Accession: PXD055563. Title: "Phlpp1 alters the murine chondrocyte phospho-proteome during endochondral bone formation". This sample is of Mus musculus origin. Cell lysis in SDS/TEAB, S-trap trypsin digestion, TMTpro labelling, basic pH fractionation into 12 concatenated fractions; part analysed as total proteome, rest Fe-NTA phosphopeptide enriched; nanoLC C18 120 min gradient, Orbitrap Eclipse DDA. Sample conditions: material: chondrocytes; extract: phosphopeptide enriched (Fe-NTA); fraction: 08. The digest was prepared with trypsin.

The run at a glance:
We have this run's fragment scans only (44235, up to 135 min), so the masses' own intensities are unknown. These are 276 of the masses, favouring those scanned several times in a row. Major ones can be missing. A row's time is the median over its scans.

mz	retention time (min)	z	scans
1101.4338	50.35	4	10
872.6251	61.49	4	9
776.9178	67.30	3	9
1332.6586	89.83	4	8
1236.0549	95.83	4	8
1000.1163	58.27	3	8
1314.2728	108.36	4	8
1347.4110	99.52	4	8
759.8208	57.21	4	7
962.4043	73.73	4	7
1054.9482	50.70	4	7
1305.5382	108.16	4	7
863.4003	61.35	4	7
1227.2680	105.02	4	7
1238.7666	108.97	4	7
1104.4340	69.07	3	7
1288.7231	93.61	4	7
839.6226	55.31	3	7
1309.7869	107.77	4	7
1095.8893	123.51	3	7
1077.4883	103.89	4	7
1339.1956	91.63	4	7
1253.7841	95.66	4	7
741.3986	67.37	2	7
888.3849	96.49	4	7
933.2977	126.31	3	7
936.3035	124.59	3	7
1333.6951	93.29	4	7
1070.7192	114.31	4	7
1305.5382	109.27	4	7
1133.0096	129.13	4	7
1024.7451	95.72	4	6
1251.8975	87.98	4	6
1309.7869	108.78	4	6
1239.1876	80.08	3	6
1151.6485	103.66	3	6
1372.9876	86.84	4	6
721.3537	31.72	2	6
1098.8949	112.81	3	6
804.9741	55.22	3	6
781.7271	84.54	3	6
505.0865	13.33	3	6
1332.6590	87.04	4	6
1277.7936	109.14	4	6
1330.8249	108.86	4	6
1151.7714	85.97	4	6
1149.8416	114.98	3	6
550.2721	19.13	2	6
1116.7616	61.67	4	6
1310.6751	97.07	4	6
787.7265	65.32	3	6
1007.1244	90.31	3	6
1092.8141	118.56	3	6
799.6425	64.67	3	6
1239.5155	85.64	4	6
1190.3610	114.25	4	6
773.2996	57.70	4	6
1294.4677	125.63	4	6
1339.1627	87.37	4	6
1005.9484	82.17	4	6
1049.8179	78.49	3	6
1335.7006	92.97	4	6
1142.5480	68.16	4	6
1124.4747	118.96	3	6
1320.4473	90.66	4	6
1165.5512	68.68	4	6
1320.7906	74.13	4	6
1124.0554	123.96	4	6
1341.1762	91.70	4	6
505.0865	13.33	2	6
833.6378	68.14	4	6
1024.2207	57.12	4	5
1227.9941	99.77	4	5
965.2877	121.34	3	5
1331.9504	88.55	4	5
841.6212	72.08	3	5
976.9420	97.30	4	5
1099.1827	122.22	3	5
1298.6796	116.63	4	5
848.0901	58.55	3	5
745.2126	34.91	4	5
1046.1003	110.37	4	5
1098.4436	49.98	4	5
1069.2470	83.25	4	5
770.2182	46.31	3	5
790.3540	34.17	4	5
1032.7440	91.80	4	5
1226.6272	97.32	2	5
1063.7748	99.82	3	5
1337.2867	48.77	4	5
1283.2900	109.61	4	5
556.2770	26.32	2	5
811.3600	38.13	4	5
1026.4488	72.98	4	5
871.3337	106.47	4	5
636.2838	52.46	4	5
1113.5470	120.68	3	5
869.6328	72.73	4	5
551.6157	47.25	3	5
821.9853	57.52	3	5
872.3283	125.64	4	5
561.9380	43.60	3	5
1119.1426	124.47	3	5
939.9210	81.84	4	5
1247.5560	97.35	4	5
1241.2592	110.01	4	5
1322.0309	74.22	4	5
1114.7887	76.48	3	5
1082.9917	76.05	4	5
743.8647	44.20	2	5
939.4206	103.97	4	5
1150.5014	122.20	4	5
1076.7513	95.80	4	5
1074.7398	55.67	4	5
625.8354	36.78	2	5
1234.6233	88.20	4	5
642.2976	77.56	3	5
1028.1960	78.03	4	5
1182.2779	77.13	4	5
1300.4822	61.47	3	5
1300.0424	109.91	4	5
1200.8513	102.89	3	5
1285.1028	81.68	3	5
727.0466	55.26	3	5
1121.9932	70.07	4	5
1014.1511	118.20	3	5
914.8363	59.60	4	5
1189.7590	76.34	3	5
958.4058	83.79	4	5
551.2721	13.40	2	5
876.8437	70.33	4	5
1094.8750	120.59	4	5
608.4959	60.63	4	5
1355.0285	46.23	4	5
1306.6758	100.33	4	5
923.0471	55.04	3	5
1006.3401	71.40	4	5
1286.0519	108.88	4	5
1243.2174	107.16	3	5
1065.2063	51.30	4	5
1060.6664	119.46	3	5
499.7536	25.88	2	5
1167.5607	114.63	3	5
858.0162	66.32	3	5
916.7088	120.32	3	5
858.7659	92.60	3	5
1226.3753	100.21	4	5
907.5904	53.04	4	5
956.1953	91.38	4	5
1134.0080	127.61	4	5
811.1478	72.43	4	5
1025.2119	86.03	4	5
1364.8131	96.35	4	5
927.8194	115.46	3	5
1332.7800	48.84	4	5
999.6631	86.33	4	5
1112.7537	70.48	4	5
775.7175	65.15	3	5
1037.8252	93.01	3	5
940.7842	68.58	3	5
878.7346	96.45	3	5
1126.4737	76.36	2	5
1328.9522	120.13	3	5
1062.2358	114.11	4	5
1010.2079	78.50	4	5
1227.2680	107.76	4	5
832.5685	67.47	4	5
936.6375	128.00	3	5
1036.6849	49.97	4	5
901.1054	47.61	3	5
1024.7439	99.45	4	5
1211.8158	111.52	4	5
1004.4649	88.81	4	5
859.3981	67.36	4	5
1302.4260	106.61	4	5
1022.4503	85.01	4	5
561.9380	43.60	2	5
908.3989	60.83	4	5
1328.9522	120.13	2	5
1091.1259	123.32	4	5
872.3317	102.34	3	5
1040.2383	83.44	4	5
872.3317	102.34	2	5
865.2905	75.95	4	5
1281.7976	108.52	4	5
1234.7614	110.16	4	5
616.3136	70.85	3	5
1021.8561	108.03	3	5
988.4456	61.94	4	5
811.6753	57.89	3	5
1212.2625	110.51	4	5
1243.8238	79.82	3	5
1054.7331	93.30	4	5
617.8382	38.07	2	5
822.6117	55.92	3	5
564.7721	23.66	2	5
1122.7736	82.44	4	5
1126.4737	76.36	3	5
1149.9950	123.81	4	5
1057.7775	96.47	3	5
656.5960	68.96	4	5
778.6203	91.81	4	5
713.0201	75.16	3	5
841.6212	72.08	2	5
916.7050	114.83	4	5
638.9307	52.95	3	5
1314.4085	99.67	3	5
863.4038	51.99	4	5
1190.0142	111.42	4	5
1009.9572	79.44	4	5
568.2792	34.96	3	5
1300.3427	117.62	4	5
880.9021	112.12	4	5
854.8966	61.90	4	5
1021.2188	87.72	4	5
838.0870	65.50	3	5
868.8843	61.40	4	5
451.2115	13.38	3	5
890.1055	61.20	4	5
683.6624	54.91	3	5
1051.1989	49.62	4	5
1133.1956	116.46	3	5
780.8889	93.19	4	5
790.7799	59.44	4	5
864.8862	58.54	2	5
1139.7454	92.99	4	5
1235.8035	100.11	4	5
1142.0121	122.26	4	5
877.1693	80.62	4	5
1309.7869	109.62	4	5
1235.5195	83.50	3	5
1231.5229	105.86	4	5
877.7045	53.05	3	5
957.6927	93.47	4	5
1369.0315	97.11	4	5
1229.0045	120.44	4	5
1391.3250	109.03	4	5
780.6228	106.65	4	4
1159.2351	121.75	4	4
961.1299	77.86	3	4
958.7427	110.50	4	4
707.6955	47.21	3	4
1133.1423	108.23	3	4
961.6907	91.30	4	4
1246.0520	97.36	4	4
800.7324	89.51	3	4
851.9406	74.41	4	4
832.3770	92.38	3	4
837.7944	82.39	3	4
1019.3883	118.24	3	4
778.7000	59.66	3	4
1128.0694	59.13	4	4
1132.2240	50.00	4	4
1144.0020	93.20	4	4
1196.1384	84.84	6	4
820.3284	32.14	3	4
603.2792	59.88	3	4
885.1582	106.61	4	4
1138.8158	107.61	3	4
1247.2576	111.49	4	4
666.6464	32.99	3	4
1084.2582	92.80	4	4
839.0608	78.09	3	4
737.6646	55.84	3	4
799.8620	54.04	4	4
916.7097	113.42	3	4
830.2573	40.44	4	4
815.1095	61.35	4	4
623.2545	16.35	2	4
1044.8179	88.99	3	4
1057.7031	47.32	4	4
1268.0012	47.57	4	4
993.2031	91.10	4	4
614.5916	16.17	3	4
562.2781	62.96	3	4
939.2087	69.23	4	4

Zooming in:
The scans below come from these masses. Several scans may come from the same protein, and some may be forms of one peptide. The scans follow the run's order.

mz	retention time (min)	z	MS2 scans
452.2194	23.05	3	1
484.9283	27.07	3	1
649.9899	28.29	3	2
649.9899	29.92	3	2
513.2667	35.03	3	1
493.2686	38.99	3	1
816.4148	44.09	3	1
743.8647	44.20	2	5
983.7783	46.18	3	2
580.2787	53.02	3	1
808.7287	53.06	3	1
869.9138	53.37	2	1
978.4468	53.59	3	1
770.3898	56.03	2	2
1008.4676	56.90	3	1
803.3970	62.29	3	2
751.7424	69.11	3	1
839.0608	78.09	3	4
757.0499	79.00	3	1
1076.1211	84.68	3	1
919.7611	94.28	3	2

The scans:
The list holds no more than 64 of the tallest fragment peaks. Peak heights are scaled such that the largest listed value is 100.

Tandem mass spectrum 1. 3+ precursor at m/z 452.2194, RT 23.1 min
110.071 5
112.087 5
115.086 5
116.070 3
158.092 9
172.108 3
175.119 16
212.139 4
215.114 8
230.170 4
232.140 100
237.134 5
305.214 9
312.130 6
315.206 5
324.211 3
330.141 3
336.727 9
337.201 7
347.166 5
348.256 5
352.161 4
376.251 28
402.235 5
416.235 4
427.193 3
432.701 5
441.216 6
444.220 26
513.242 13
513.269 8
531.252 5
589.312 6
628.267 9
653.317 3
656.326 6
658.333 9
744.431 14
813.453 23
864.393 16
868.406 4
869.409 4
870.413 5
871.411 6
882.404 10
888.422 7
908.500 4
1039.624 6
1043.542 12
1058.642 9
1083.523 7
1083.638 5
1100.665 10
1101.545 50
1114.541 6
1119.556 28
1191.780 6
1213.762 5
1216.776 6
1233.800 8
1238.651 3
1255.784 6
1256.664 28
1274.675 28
Identified fragments:
112.087,R-NH3 immonium
158.092,y1-NH3
175.119,y1
215.114,y2-NH3
232.140,y2
305.214,cleaved tag
315.206,b3²⁺
330.141,y3-NH3
347.166,y3
348.256,a1
376.251,b1
427.193,y4-NH3
441.216,y8-H3PO4²⁺
444.220,y4
513.242,y5-H3PO4
513.269,b7-H3PO4²⁺
628.267,y6-H3PO4
744.431,b4
813.453,b5-H3PO4
Shortlist:
  [+304.2071]-APRDS[+79.9663]PDGR - secure, 99%

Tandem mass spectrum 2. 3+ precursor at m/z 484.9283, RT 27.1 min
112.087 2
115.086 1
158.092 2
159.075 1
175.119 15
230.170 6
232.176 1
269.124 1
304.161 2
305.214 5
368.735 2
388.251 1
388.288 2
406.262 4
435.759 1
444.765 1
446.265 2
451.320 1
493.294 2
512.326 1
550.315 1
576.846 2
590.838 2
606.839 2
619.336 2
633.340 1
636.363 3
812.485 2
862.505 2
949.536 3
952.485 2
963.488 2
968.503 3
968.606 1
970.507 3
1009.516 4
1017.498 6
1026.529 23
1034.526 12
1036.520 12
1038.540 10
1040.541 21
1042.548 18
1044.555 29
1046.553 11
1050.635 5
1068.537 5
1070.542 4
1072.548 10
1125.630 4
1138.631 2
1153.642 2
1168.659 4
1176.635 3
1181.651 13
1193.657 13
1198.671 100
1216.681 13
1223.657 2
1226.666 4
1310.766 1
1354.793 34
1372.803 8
Identified fragments:
112.087,R-NH3 immonium
158.092,y1-NH3
175.119,y1
304.161,y2
305.214,cleaved tag
368.735,y3²⁺
406.262,b1
493.294,b2
550.315,b3
590.838,b6-H3PO4²⁺
619.336,b4-H3PO4
862.505,y5-H3PO4
949.536,y6-H3PO4
Shortlist:
  [+304.2071]-TSGS[+79.9663]K[+304.2071]ER - probable, 90%

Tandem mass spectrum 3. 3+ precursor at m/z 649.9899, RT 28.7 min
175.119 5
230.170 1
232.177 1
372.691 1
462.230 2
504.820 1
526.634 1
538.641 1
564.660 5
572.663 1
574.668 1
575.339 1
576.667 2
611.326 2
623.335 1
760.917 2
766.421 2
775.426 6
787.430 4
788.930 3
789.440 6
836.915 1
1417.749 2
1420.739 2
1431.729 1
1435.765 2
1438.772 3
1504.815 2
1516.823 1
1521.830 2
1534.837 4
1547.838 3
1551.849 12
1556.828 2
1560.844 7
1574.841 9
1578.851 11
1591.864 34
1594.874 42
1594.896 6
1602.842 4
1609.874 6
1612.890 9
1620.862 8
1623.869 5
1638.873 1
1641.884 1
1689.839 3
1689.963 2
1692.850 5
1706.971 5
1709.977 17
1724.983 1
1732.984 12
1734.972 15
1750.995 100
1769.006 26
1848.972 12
Identified fragments:
175.119,y1
372.691,y7-H3PO4²⁺
462.230,y4
504.820,b4-H3PO4²⁺
Shortlist:
  [+304.2071]-TTK[+304.2071]S[+79.9663]GS[+79.9663]RGTER - uncertain, 40%
  [+304.2071]-T[+79.9663]TK[+304.2071]SGS[+79.9663]RGTER - outside chance, 30%
  [+304.2071]-TT[+79.9663]K[+304.2071]SGS[+79.9663]RGTER - outside chance, 15%

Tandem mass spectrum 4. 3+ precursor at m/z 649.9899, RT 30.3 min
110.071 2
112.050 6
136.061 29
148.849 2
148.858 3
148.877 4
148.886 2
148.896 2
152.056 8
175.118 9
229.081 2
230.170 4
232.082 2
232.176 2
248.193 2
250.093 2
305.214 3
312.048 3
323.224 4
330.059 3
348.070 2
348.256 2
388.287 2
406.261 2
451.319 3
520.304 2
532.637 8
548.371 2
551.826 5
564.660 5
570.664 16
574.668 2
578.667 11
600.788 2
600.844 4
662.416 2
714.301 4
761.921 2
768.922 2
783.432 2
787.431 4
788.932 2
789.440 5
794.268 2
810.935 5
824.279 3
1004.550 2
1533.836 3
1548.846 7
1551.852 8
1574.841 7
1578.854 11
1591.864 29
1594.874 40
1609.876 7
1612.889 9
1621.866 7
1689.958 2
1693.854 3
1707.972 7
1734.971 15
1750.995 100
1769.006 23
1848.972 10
Identified fragments:
175.118,y1
305.214,cleaved tag
406.261,b1
Shortlist:
  [+304.2071]-TTK[+304.2071]S[+79.9663]GS[+79.9663]RGTER - outside chance, 20%
  [+304.2071]-TT[+79.9663]K[+304.2071]SGS[+79.9663]RGTER - outside chance, 10%
  [+304.2071]-TTK[+304.2071]SGS[+79.9663]RGT[+79.9663]ER - outside chance, 10%
  [+304.2071]-TT[+79.9663]K[+304.2071]S[+79.9663]GSRGTER - outside chance, 10%

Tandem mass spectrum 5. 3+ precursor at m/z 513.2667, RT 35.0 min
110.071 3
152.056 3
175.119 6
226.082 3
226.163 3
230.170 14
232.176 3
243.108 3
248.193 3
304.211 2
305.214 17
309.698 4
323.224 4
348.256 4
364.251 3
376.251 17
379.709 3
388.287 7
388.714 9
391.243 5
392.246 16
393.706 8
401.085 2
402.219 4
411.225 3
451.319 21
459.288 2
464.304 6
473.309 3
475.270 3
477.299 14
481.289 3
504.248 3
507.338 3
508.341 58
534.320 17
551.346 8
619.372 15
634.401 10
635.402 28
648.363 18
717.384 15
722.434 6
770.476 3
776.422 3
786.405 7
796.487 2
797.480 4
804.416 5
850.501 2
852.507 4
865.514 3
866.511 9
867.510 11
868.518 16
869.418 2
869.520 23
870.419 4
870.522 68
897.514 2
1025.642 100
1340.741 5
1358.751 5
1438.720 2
Identified fragments:
226.163,y1²⁺
305.214,cleaved tag
348.256,a1
376.251,b1
451.319,y1
459.288,b2-H2O
477.299,b2
508.341,y2
534.320,b3
619.372,y3-NH3
648.363,b4
717.384,b5-H3PO4
804.416,b6-H3PO4
Shortlist:
  [+304.2071]-ATGNS[+79.9663]SQGK[+304.2071] - favoured, 75%
  [+304.2071]-ATGNSS[+79.9663]QGK[+304.2071] - outside chance, 20%

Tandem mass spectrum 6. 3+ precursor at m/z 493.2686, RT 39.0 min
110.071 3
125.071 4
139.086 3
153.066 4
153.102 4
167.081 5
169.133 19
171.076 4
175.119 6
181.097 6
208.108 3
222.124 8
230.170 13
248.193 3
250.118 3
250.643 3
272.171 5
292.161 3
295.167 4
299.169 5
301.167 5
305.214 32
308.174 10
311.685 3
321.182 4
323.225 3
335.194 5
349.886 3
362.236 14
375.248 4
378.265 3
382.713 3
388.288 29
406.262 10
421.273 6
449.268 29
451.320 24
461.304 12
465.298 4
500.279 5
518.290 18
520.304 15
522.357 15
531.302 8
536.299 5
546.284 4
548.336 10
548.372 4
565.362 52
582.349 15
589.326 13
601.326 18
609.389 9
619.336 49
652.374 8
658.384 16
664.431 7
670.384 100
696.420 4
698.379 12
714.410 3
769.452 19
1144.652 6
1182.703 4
Identified fragments:
305.214,cleaved tag
362.236,b1
421.273,a2
449.268,b2
518.290,b3-H2O
536.299,b3
548.336,y2-NH3
565.362,y2
619.336,b4-H3PO4
664.431,y3
Shortlist:
  [+304.2071]-GSST[+79.9663]PVK[+304.2071]N - secure, 98%

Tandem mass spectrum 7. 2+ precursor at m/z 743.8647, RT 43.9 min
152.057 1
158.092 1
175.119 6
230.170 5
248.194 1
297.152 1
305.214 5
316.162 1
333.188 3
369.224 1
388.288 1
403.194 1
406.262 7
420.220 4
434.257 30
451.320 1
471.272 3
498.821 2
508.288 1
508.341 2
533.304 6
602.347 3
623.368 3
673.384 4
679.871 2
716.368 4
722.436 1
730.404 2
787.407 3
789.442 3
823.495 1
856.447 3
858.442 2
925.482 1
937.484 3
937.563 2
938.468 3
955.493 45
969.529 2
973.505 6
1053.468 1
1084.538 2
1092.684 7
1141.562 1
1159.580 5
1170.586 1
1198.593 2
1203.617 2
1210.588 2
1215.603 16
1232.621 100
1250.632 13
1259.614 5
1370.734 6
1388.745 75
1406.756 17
Identified fragments:
158.092,y1-NH3
175.119,y1
305.214,cleaved tag
316.162,y3-NH3
333.188,y3
403.194,y4-NH3
406.262,a1
420.220,y4
434.257,b1
533.304,y5
602.347,b3
673.384,b4
716.368,y8-H3PO4
730.404,b5
787.407,y9-H3PO4
856.447,b7-H3PO4
858.442,y10-H3PO4
955.493,y11-H3PO4
969.529,b8-H3PO4
1053.468,y11
Shortlist:
  [+304.2071]-EPAAGGS[+79.9663]LSGTR - secure, 99%

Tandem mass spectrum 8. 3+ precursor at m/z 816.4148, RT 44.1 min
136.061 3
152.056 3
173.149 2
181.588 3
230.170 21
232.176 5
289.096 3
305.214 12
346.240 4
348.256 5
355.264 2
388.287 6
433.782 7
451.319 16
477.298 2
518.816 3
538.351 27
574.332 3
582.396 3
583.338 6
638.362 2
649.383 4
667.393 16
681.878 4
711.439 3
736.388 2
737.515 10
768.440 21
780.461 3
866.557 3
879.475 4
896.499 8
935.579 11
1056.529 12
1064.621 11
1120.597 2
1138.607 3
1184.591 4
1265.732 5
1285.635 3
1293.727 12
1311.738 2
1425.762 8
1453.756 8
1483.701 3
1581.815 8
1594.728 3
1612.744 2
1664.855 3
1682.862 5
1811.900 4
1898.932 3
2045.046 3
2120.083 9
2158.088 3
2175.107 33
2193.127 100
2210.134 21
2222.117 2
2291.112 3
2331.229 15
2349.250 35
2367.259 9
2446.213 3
Identified fragments:
305.214,cleaved tag
433.782,b2²⁺
451.319,y1
538.351,y2
583.338,b5-H3PO4²⁺
649.383,y3-H2O
667.393,y3
737.515,b1
768.440,y4
866.557,b2
879.475,y5-NH3
896.499,y5
935.579,b3-H3PO4
1056.529,y6
1064.621,b4-H3PO4
1184.591,y7
1285.635,y8
1293.727,b6-H3PO4
1453.756,b7-H3PO4
1483.701,y10-H3PO4
1581.815,b8-H3PO4
1612.744,y11-H3PO4
1682.862,b9-H3PO4
1811.900,b10-H3PO4
1898.932,b11-H3PO4
Shortlist:
  [+304.2071]-K[+304.2071]ES[+79.9663]ETQC[+57.0215]QTESK[+304.2071] - probable, 85%
  [+304.2071]-K[+304.2071]ESET[+79.9663]QC[+57.0215]QTESK[+304.2071] - outside chance, 15%

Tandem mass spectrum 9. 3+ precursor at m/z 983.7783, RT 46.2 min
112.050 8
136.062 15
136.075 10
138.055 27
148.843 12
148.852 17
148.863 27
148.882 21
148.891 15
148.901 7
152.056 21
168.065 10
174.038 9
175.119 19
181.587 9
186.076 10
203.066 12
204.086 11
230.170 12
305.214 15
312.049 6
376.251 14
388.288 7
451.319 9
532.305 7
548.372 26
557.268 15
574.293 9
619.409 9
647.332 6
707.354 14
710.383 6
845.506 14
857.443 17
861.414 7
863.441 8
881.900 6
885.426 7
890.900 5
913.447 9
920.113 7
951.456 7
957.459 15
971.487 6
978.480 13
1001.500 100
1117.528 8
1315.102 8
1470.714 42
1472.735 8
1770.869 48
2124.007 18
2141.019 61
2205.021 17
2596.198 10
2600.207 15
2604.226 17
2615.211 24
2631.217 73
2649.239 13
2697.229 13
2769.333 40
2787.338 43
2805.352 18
Identified fragments:
175.119,y1
305.214,cleaved tag
376.251,b1
532.305,b3-H3PO4
557.268,y5-NH3
574.293,y5
647.332,b4-H3PO4
857.443,y8
1001.500,y10
1470.714,y15
2141.019,y22-CH4SO
2205.021,y22
Shortlist:
  [+304.2071]-ASS[+79.9663]DGEGTM[+15.9949]SRPASVDGSPVSPSTNR - favoured, 65%
  [+304.2071]-AS[+79.9663]SDGEGTM[+15.9949]SRPASVDGSPVSPSTNR - outside chance, 25%

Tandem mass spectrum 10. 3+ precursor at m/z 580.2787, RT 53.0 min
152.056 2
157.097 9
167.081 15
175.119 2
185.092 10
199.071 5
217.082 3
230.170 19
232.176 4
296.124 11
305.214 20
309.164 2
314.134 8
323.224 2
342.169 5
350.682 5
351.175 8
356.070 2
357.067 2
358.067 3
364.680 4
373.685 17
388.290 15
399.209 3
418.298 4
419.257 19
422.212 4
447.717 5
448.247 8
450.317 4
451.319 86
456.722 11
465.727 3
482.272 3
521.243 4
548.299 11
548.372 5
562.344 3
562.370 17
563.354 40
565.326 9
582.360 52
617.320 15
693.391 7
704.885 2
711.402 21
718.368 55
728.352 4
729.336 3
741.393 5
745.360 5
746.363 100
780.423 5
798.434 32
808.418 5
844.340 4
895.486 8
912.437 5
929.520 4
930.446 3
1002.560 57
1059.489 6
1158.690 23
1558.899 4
Identified fragments:
157.097,int. PS-CO
167.081,int. PS-H2O
185.092,int. PS
199.071,int. SE-H2O
217.082,int. SE
296.124,int. EPS-H2O
305.214,cleaved tag
314.134,int. EPS
419.257,b1
448.247,y5²⁺
451.319,y1
548.299,b2
582.360,y2
617.320,b3-H3PO4
693.391,y3-H2O
711.402,y3
746.363,b4-H3PO4
780.423,y4-H2O
798.434,y4
844.340,b4
895.486,y5
930.446,b6-H3PO4
1059.489,b7-H3PO4
Shortlist:
  [+304.2071]-NES[+79.9663]EPSEMK[+304.2071] - secure, 99%

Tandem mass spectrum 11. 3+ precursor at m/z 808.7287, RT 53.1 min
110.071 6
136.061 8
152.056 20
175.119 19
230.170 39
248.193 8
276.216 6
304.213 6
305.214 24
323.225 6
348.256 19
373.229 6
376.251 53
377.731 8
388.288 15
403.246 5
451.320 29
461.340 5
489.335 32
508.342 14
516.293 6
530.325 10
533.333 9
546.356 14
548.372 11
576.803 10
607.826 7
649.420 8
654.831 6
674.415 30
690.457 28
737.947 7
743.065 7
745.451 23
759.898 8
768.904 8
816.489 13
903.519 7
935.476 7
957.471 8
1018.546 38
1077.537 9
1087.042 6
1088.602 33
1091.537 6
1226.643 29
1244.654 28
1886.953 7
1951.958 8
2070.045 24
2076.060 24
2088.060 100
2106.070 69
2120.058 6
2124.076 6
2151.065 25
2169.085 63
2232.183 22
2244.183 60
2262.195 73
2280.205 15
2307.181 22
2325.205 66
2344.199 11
Identified fragments:
175.119,y1
304.213,y2²⁺
305.214,cleaved tag
348.256,a1
376.251,b1
377.731,y3²⁺
461.340,a2
489.335,b2
546.356,b3
576.803,y7²⁺
654.831,y9-H3PO4²⁺
674.415,b4
690.457,y3-CH4SO
745.451,b5
816.489,b6
903.519,b7
1018.546,b8
1088.602,y7-CH4SO
Shortlist:
  [+304.2071]-ALGQAASDSS[+79.9663]GPEDM[+15.9949]K[+304.2071]R - favoured, 65%
  [+304.2071]-ALGQAASDS[+79.9663]SGPEDM[+15.9949]K[+304.2071]R - outside chance, 35%

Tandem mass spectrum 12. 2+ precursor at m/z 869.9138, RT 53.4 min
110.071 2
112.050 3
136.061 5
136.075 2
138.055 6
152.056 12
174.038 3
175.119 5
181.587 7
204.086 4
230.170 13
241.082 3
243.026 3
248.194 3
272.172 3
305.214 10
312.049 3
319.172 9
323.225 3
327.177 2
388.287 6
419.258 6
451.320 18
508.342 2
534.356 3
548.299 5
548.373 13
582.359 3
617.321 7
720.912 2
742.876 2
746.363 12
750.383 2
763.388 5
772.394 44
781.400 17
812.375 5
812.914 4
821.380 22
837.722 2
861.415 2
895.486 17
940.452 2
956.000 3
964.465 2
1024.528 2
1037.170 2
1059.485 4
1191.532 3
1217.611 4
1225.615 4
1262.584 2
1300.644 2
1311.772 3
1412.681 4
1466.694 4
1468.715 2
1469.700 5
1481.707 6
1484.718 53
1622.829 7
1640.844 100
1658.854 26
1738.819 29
Same neutral mass as scan 10, in a different charge state and at about the same time. Shared peaks include that scan's b1, b2, y1, y2 and y5.
Identified fragments:
305.214,cleaved tag
419.258,b1
451.320,y1
548.299,b2
582.359,y2
617.321,b3-H3PO4
746.363,b4-H3PO4
781.400,y4-NH3
895.486,y5
1024.528,y6
1059.485,b7-H3PO4
1191.532,y7
1738.819,parent
Shortlist:
  [+304.2071]-NES[+79.9663]EPSEMK[+304.2071] - secure, 99%

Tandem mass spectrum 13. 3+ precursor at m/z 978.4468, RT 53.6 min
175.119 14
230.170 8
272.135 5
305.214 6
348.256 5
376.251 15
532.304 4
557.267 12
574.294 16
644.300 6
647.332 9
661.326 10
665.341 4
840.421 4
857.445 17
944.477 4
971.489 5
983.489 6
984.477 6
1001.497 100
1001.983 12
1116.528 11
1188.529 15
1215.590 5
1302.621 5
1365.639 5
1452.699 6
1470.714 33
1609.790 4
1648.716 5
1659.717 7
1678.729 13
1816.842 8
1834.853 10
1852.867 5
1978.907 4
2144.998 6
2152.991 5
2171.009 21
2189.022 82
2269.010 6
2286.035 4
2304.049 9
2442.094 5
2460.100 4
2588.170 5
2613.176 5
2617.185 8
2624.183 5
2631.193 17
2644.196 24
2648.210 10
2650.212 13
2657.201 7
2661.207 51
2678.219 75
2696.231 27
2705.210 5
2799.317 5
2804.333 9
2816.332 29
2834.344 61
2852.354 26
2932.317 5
Identified fragments:
175.119,y1
272.135,y2-NH3
305.214,cleaved tag
348.256,a1
376.251,b1
532.304,b3-H3PO4
557.267,y5-NH3
574.294,y5
644.300,y6-NH3
647.332,b4-H3PO4
661.326,y6
840.421,y8-NH3
857.445,y8
944.477,y9
983.489,y10-H2O
984.477,y10-NH3
1001.497,y10
1001.983,y20²⁺
1116.528,y11
1215.590,y12
1302.621,y13
1365.639,b11-H3PO4
1452.699,y15-H2O
1470.714,y15
1609.790,y16-NH3
1834.853,b16-H3PO4
1978.907,b18-H3PO4
2171.009,y22-H2O
2189.022,y22
2286.035,y23-H2O
2304.049,y23
2460.100,y25-H3PO4
Shortlist:
  [+304.2071]-ASS[+79.9663]DGEGTMSRPASVDGSPVSPSTNR - favoured, 65%
  [+304.2071]-AS[+79.9663]SDGEGTMSRPASVDGSPVSPSTNR - outside chance, 30%

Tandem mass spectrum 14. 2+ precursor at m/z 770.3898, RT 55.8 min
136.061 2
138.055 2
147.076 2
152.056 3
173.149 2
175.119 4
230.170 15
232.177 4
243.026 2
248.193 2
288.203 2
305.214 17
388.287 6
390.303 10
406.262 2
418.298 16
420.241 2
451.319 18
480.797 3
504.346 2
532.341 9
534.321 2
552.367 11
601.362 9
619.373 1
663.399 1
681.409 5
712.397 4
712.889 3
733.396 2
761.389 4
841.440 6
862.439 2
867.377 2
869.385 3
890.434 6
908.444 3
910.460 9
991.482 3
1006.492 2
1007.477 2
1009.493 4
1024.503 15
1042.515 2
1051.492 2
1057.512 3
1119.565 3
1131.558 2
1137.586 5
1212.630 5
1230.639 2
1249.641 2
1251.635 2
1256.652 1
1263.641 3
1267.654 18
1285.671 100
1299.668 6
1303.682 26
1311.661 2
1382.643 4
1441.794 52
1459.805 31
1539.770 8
Identified fragments:
305.214,cleaved tag
390.303,a1
418.298,b1
451.319,y1
504.346,a2
532.341,b2
552.367,y2
601.362,b3-H3PO4
663.399,y3-H2O
681.409,y3
761.389,parent-H2O²⁺
841.440,y4
890.434,b5-H3PO4
910.460,y5-H3PO4
991.482,b6-H3PO4
1024.503,y6-H3PO4
1539.770,parent
Shortlist:
  [+304.2071]-LNS[+79.9663]C[+57.0215]ETK[+304.2071] - secure, 99%

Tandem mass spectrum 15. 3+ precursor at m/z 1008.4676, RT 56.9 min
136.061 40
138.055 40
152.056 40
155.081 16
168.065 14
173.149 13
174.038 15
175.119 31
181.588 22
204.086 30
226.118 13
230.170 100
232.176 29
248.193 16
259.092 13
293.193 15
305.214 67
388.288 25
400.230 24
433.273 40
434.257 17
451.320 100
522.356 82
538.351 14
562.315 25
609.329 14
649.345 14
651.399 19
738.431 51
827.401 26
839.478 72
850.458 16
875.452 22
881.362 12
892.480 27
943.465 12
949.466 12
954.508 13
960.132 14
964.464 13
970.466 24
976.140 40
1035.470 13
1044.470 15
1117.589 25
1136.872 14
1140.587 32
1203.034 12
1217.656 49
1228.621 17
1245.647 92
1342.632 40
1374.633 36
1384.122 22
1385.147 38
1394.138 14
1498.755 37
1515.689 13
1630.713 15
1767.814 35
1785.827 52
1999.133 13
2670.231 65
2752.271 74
Identified fragments:
226.118,int. PGA
305.214,cleaved tag
433.273,b1
451.320,y1
522.356,y2
562.315,b2
649.345,b3
651.399,y3
738.431,y4
839.478,y5
875.452,b5-NH3
881.362,y13-NH3²⁺
892.480,b5
954.508,y6
1117.589,b8
1140.587,y7
1217.656,a9
1228.621,b9-NH3
1245.647,b9
1498.755,b12-H3PO4
1785.827,b15-H3PO4
Shortlist:
  [+304.2071]-QESSRPGAQPSS[+79.9663]GDDWDTSEAK[+304.2071] - uncertain, 50%
  [+304.2071]-QESSRPGAQPS[+79.9663]SGDDWDTSEAK[+304.2071] - uncertain, 50%

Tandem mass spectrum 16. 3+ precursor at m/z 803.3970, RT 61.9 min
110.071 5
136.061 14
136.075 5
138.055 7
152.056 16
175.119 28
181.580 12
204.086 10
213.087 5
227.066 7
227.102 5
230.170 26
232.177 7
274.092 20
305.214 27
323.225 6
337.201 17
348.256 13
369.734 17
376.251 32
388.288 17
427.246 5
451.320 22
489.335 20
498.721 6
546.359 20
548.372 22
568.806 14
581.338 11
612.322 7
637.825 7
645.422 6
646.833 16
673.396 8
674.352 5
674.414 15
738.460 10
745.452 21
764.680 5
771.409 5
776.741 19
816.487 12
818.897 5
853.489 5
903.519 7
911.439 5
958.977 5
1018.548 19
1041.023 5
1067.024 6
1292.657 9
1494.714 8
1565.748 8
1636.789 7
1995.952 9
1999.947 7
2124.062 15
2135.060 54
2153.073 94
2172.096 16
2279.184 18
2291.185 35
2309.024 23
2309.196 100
Identified fragments:
175.119,y1
305.214,cleaved tag
348.256,a1
369.734,y3²⁺
376.251,b1
427.246,y4²⁺
489.335,b2
546.359,b3
568.806,y7²⁺
612.322,y8²⁺
646.833,y9-H3PO4²⁺
674.414,b4
738.460,y3
745.452,b5
816.487,b6
818.897,y13-H3PO4²⁺
853.489,y4
903.519,b7
911.439,y15-H3PO4²⁺
1018.548,b8
1292.657,y9-H3PO4
1494.714,y11-H3PO4
1565.748,y12-H3PO4
1636.789,y13-H3PO4
Shortlist:
  [+304.2071]-ALGQAASDS[+79.9663]SGPEDMK[+304.2071]R - probable, 85%
  [+304.2071]-ALGQAASDSS[+79.9663]GPEDMK[+304.2071]R - outside chance, 15%

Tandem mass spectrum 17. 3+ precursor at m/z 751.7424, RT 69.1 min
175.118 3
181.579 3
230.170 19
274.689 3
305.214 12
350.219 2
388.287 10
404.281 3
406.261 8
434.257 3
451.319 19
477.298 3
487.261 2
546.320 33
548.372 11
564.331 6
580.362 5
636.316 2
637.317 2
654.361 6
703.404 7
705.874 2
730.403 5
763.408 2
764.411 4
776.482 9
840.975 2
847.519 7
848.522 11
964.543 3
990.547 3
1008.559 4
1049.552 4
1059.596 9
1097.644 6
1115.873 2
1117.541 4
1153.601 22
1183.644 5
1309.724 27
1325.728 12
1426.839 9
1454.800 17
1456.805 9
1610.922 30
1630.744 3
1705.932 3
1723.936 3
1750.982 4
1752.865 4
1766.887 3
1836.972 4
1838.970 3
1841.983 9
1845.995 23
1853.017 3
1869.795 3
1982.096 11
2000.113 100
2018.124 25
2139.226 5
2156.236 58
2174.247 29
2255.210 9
Identified fragments:
305.214,cleaved tag
406.261,b1
451.319,y1
477.298,b2
546.320,b3-H2O
564.331,b3
580.362,y2
730.403,b5-H3PO4
776.482,y4
847.519,y5
1059.596,y7
Shortlist:
  [+304.2071]-TASPS[+79.9663]PLRPDAPVEK[+304.2071] - probable, 95%
  [+304.2071]-TAS[+79.9663]PSPLRPDAPVEK[+304.2071] - outside chance, 5%

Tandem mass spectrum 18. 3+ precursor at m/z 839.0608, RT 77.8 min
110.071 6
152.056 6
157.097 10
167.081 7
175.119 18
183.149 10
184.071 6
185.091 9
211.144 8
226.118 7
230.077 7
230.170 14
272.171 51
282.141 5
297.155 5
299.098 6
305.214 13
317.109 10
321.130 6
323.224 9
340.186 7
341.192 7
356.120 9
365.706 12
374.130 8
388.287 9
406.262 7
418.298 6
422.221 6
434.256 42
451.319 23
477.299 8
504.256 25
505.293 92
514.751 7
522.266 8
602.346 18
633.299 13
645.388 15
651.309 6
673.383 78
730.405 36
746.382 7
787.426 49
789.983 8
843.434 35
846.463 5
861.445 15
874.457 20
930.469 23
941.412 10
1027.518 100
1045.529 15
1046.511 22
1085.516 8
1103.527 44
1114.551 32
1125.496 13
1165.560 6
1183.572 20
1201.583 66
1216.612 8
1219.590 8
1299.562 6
Identified fragments:
157.097,int. SP-CO
167.081,int. SP-H2O
175.119,y1
183.149,int. PL-CO
185.091,int. SP
211.144,int. PL
226.118,int. PAG
230.077,int. GDG
272.171,y2
297.155,int. APAG
305.214,cleaved tag
317.109,int. GSGD
340.186,int. PLE
341.192,y3-H3PO4
406.262,a1
422.221,y7-H3PO4²⁺
434.256,b1
477.299,a2
504.256,y4-H3PO4
505.293,b2
602.346,b3
633.299,y5-H3PO4
645.388,a4
673.383,b4
730.405,b5
746.382,y6-H3PO4
787.426,b6
843.434,y7-H3PO4
846.463,a7
874.457,b7
930.469,y8-H3PO4
941.412,y7
1027.518,y9-H3PO4
1046.511,b9
1085.516,b10-H2O
1103.527,b10
1114.551,y10-H3PO4
1125.496,y9
1201.583,y11-H3PO4
1216.612,b11
1299.562,y11
Shortlist:
  [+304.2071]-EAPAGGSGDGLSSPSPLEYS[+79.9663]PR - secure, 98%

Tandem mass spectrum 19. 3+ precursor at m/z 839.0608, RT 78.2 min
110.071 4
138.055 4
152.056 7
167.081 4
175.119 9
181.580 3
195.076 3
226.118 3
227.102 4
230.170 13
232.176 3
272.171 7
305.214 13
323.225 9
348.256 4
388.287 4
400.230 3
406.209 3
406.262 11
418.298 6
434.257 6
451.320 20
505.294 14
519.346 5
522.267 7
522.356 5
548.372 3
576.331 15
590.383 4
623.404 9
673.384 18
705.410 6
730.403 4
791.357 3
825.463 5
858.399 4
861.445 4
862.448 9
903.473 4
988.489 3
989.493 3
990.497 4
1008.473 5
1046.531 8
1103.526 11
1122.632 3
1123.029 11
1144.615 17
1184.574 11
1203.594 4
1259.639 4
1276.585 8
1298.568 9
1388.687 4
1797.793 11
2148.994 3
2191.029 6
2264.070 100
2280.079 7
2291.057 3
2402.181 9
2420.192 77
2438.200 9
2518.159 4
Identified fragments:
175.119,y1
272.171,y2
305.214,cleaved tag
406.262,a1
434.257,b1
505.294,b2
522.267,y4
673.384,b4
730.403,b5
861.445,y7
1103.526,b10
Shortlist:
  [+304.2071]-EAPAGGSGDGLSSPS[+79.9663]PLEYSPR - uncertain, 45%
  [+304.2071]-EAPAGGSGDGLSS[+79.9663]PSPLEYSPR - outside chance, 35%
  [+304.2071]-EAPAGGSGDGLS[+79.9663]SPSPLEYSPR - outside chance, 10%

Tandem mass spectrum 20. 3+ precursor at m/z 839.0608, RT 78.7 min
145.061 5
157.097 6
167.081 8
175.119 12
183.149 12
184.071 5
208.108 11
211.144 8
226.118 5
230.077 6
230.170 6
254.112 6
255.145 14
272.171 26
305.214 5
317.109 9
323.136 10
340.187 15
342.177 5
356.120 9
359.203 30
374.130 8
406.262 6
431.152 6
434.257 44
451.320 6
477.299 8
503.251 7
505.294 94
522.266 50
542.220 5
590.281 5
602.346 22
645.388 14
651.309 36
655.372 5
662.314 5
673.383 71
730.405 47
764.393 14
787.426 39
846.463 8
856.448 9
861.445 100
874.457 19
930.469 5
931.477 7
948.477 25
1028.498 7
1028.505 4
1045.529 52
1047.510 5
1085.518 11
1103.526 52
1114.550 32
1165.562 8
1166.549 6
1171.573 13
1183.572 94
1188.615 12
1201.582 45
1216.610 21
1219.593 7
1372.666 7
The same precursor as scan 18. A modification may sit on another residue here, which would move the fragments between the two sites. Shared peaks include scan 18's b4, b5, b6, b7, b10, b11, y1 and y2.
Identified fragments:
145.061,int. GS
175.119,y1
183.149,int. PL-CO
211.144,int. PL
226.118,int. PAG
230.077,int. GDG
255.145,y2-NH3
272.171,y2
305.214,cleaved tag
317.109,int. GSGD
340.187,int. PLE
342.177,y3-NH3
359.203,y3
406.262,a1
434.257,b1
477.299,a2
503.251,int. PLEY
505.294,b2
522.266,y4
590.281,int. PLEYS
602.346,b3
645.388,a4
651.309,y5
655.372,b4-H2O
673.383,b4
730.405,b5
764.393,y6
787.426,b6
846.463,a7
856.448,b7-H2O
861.445,y7
874.457,b7
930.469,y8-H2O
931.477,b8
948.477,y8
1028.498,b9-H2O
1028.505,y9-NH3
1045.529,y9
1085.518,b10-H2O
1103.526,b10
1114.550,y10-H3PO4
1188.615,a11
1201.582,y11-H3PO4
1216.610,b11
1372.666,b13-H3PO4
Shortlist:
  [+304.2071]-EAPAGGSGDGLSS[+79.9663]PSPLEYSPR - probable, 95%

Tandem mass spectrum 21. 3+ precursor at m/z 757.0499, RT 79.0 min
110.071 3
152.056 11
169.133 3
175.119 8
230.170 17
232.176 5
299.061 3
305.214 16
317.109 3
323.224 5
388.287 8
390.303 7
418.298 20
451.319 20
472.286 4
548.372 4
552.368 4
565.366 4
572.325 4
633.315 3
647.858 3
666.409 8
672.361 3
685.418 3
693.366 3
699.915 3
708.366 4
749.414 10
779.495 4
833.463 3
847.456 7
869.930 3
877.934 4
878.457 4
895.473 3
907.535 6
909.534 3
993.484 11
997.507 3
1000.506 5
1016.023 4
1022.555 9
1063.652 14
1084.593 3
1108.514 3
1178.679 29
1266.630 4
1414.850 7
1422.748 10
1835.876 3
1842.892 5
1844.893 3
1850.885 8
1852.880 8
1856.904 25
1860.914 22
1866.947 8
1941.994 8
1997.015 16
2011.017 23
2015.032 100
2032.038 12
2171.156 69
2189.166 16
Identified fragments:
305.214,cleaved tag
390.303,a1
418.298,b1
451.319,y1
552.368,y2
565.366,b2
666.409,y3
749.414,b4-H3PO4
779.495,y4
878.457,b5-H3PO4
993.484,b6-H3PO4
1063.652,y6
1108.514,b7-H3PO4
1178.679,y7
1422.748,y9
Shortlist:
  [+304.2071]-LFS[+79.9663]DEDDRQINTK[+304.2071] - secure, 99%

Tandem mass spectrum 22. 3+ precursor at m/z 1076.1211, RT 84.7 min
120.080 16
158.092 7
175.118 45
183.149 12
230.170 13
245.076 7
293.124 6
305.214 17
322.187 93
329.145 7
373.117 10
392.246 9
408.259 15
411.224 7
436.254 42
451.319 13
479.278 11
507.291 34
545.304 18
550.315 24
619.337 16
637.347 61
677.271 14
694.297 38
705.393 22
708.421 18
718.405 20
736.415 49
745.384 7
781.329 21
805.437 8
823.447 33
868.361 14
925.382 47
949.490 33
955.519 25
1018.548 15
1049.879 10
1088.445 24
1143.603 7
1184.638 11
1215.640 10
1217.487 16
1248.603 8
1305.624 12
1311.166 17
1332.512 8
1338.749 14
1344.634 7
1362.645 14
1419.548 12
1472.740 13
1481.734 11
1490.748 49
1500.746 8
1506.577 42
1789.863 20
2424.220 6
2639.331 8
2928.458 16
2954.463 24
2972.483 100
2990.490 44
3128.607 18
Identified fragments:
120.080,F immonium
158.092,y1-NH3
175.118,y1
245.076,int. DE
305.214,cleaved tag
322.187,y2
329.145,int. GSSP
373.117,int. PC[+57.0215]D
392.246,b1
479.278,b2
550.315,b3
619.337,b4-H2O
637.347,b4
677.271,y5-NH3
694.297,y5
708.421,a5
718.405,b5-H2O
736.415,b5
781.329,y6
805.437,b6-H2O
823.447,b6
868.361,y7
925.382,y8
949.490,b8-H3PO4
1088.445,y9
1217.487,y10
1248.603,b11-H3PO4
1305.624,b12-H3PO4
1332.512,y11
1362.645,b13-H3PO4
1419.548,y12
1506.577,y13
Shortlist:
  [+304.2071]-SSASVSGS[+79.9663]PSDGGFISSDEYGSSPC[+57.0215]DFR - probable, 95%

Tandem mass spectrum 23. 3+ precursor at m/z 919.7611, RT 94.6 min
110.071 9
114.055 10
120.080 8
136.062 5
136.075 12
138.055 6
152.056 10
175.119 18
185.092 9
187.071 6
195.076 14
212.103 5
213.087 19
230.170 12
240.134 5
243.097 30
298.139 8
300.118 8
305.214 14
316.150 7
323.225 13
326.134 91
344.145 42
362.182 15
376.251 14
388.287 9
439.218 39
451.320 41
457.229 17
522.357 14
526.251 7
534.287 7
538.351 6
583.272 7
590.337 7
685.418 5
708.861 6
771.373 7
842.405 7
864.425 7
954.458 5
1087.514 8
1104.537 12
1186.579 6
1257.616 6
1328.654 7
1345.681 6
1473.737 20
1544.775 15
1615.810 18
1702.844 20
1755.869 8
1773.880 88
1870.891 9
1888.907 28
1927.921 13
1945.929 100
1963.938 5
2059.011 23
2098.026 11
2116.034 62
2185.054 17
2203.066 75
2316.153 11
Identified fragments:
114.055,b1
175.119,y1
187.071,int. DA
243.097,b2
316.150,a3
326.134,b3-H2O
344.145,b3
439.218,b4-H2O
457.229,b4
526.251,b5-H2O
583.272,b6-H2O
590.337,y5
708.861,y15-H3PO4²⁺
1104.537,y11-H3PO4
1345.681,y14-H3PO4
1473.737,y16-H3PO4
1544.775,y17-H3PO4
1615.810,y18-H3PO4
1702.844,y19-H3PO4
1773.880,y20-H3PO4
1888.907,y21-H3PO4
1945.929,y22-H3PO4
2059.011,y23-H3PO4
2116.034,y24-H3PO4
2203.066,y25-H3PO4
2316.153,y26-H3PO4
Shortlist:
  [+42.0106]-AETLSGLGDASAAGAAAVSSAAS[+79.9663]ETGTRR - outside chance, 35%
  [+42.0106]-AETLSGLGDASAAGAAAVSS[+79.9663]AASETGTRR - outside chance, 30%
  [+42.0106]-AETLSGLGDASAAGAAAVS[+79.9663]SAASETGTRR - outside chance, 25%

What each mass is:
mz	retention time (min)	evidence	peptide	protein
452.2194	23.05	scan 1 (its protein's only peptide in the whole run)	[+304.2071]-APRDS[+79.9663]PDGR	Zfpm1 (rests on one peptide)
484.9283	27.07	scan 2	[+304.2071]-TSGS[+79.9663]K[+304.2071]ER	Safb (or a close relative)
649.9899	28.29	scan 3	[+304.2071]-TTK[+304.2071]S[+79.9663]GS[+79.9663]RGTER (site uncertain)	Safb
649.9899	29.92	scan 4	[+304.2071]-TTK[+304.2071]S[+79.9663]GS[+79.9663]RGTER (only a guess)	Safb, if the peptide is right
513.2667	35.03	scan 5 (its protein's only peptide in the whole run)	[+304.2071]-ATGNS[+79.9663]SQGK[+304.2071] (site uncertain)	Xylt1 (rests on one peptide)
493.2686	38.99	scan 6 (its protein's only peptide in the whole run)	[+304.2071]-GSST[+79.9663]PVK[+304.2071]N	Dctn6 (rests on one peptide)
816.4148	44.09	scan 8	[+304.2071]-K[+304.2071]ES[+79.9663]ETQC[+57.0215]QTESK[+304.2071] (site uncertain)	Eif2ak3
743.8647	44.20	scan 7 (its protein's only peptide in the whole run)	[+304.2071]-EPAAGGS[+79.9663]LSGTR	Tbc1d10a (rests on one peptide)
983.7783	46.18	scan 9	[+304.2071]-ASS[+79.9663]DGEGTM[+15.9949]SRPASVDGSPVSPSTNR (site uncertain)	Irs1
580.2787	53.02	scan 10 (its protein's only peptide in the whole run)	[+304.2071]-NES[+79.9663]EPSEMK[+304.2071]	Arhgap32 (rests on one peptide)
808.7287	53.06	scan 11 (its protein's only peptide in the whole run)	[+304.2071]-ALGQAASDSS[+79.9663]GPEDM[+15.9949]K[+304.2071]R (site uncertain)	Nomo1 (rests on one peptide)
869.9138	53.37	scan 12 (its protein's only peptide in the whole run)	[+304.2071]-NES[+79.9663]EPSEMK[+304.2071]	Arhgap32 (rests on one peptide)
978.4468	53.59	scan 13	[+304.2071]-ASS[+79.9663]DGEGTMSRPASVDGSPVSPSTNR (site uncertain)	Irs1
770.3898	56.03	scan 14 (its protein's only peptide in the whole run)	[+304.2071]-LNS[+79.9663]C[+57.0215]ETK[+304.2071]	Camsap1 (rests on one peptide)
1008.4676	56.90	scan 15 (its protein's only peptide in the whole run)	[+304.2071]-QESSRPGAQPSS[+79.9663]GDDWDTSEAK[+304.2071] (site uncertain)	Gtf3c1 (rests on one peptide)
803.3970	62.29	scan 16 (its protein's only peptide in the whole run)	[+304.2071]-ALGQAASDS[+79.9663]SGPEDMK[+304.2071]R (site uncertain)	Nomo1 (rests on one peptide)
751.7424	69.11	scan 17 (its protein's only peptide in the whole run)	[+304.2071]-TASPS[+79.9663]PLRPDAPVEK[+304.2071] (site uncertain)	Chd8 (rests on one peptide)
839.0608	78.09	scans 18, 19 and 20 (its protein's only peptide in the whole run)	[+304.2071]-EAPAGGSGDGLSSPSPLEYS[+79.9663]PR	Crocc (rests on one peptide)
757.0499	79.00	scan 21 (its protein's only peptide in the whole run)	[+304.2071]-LFS[+79.9663]DEDDRQINTK[+304.2071]	Lin9 (rests on one peptide)
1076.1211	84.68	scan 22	[+304.2071]-SSASVSGS[+79.9663]PSDGGFISSDEYGSSPC[+57.0215]DFR	Irs1
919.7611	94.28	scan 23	[+42.0106]-AETLSGLGDASAAGAAAVSSAAS[+79.9663]ETGTRR (site uncertain)	Safb

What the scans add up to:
- Scans 2, 3 and 23: 3 peptides of Scaffold attachment factor B1 (Safb, D3YXK2). These scans cover residues 2-30, 574-584 and 601-607 of its 937 residues. 1 of the peptides could also come from a close relative. Scan 4 may belong here too.
- Scans 9, 13 and 22: 2 peptides of Insulin receptor substrate 1 (Irs1, P35569). These scans cover residues 323-348 and 407-434 of its 1233 residues.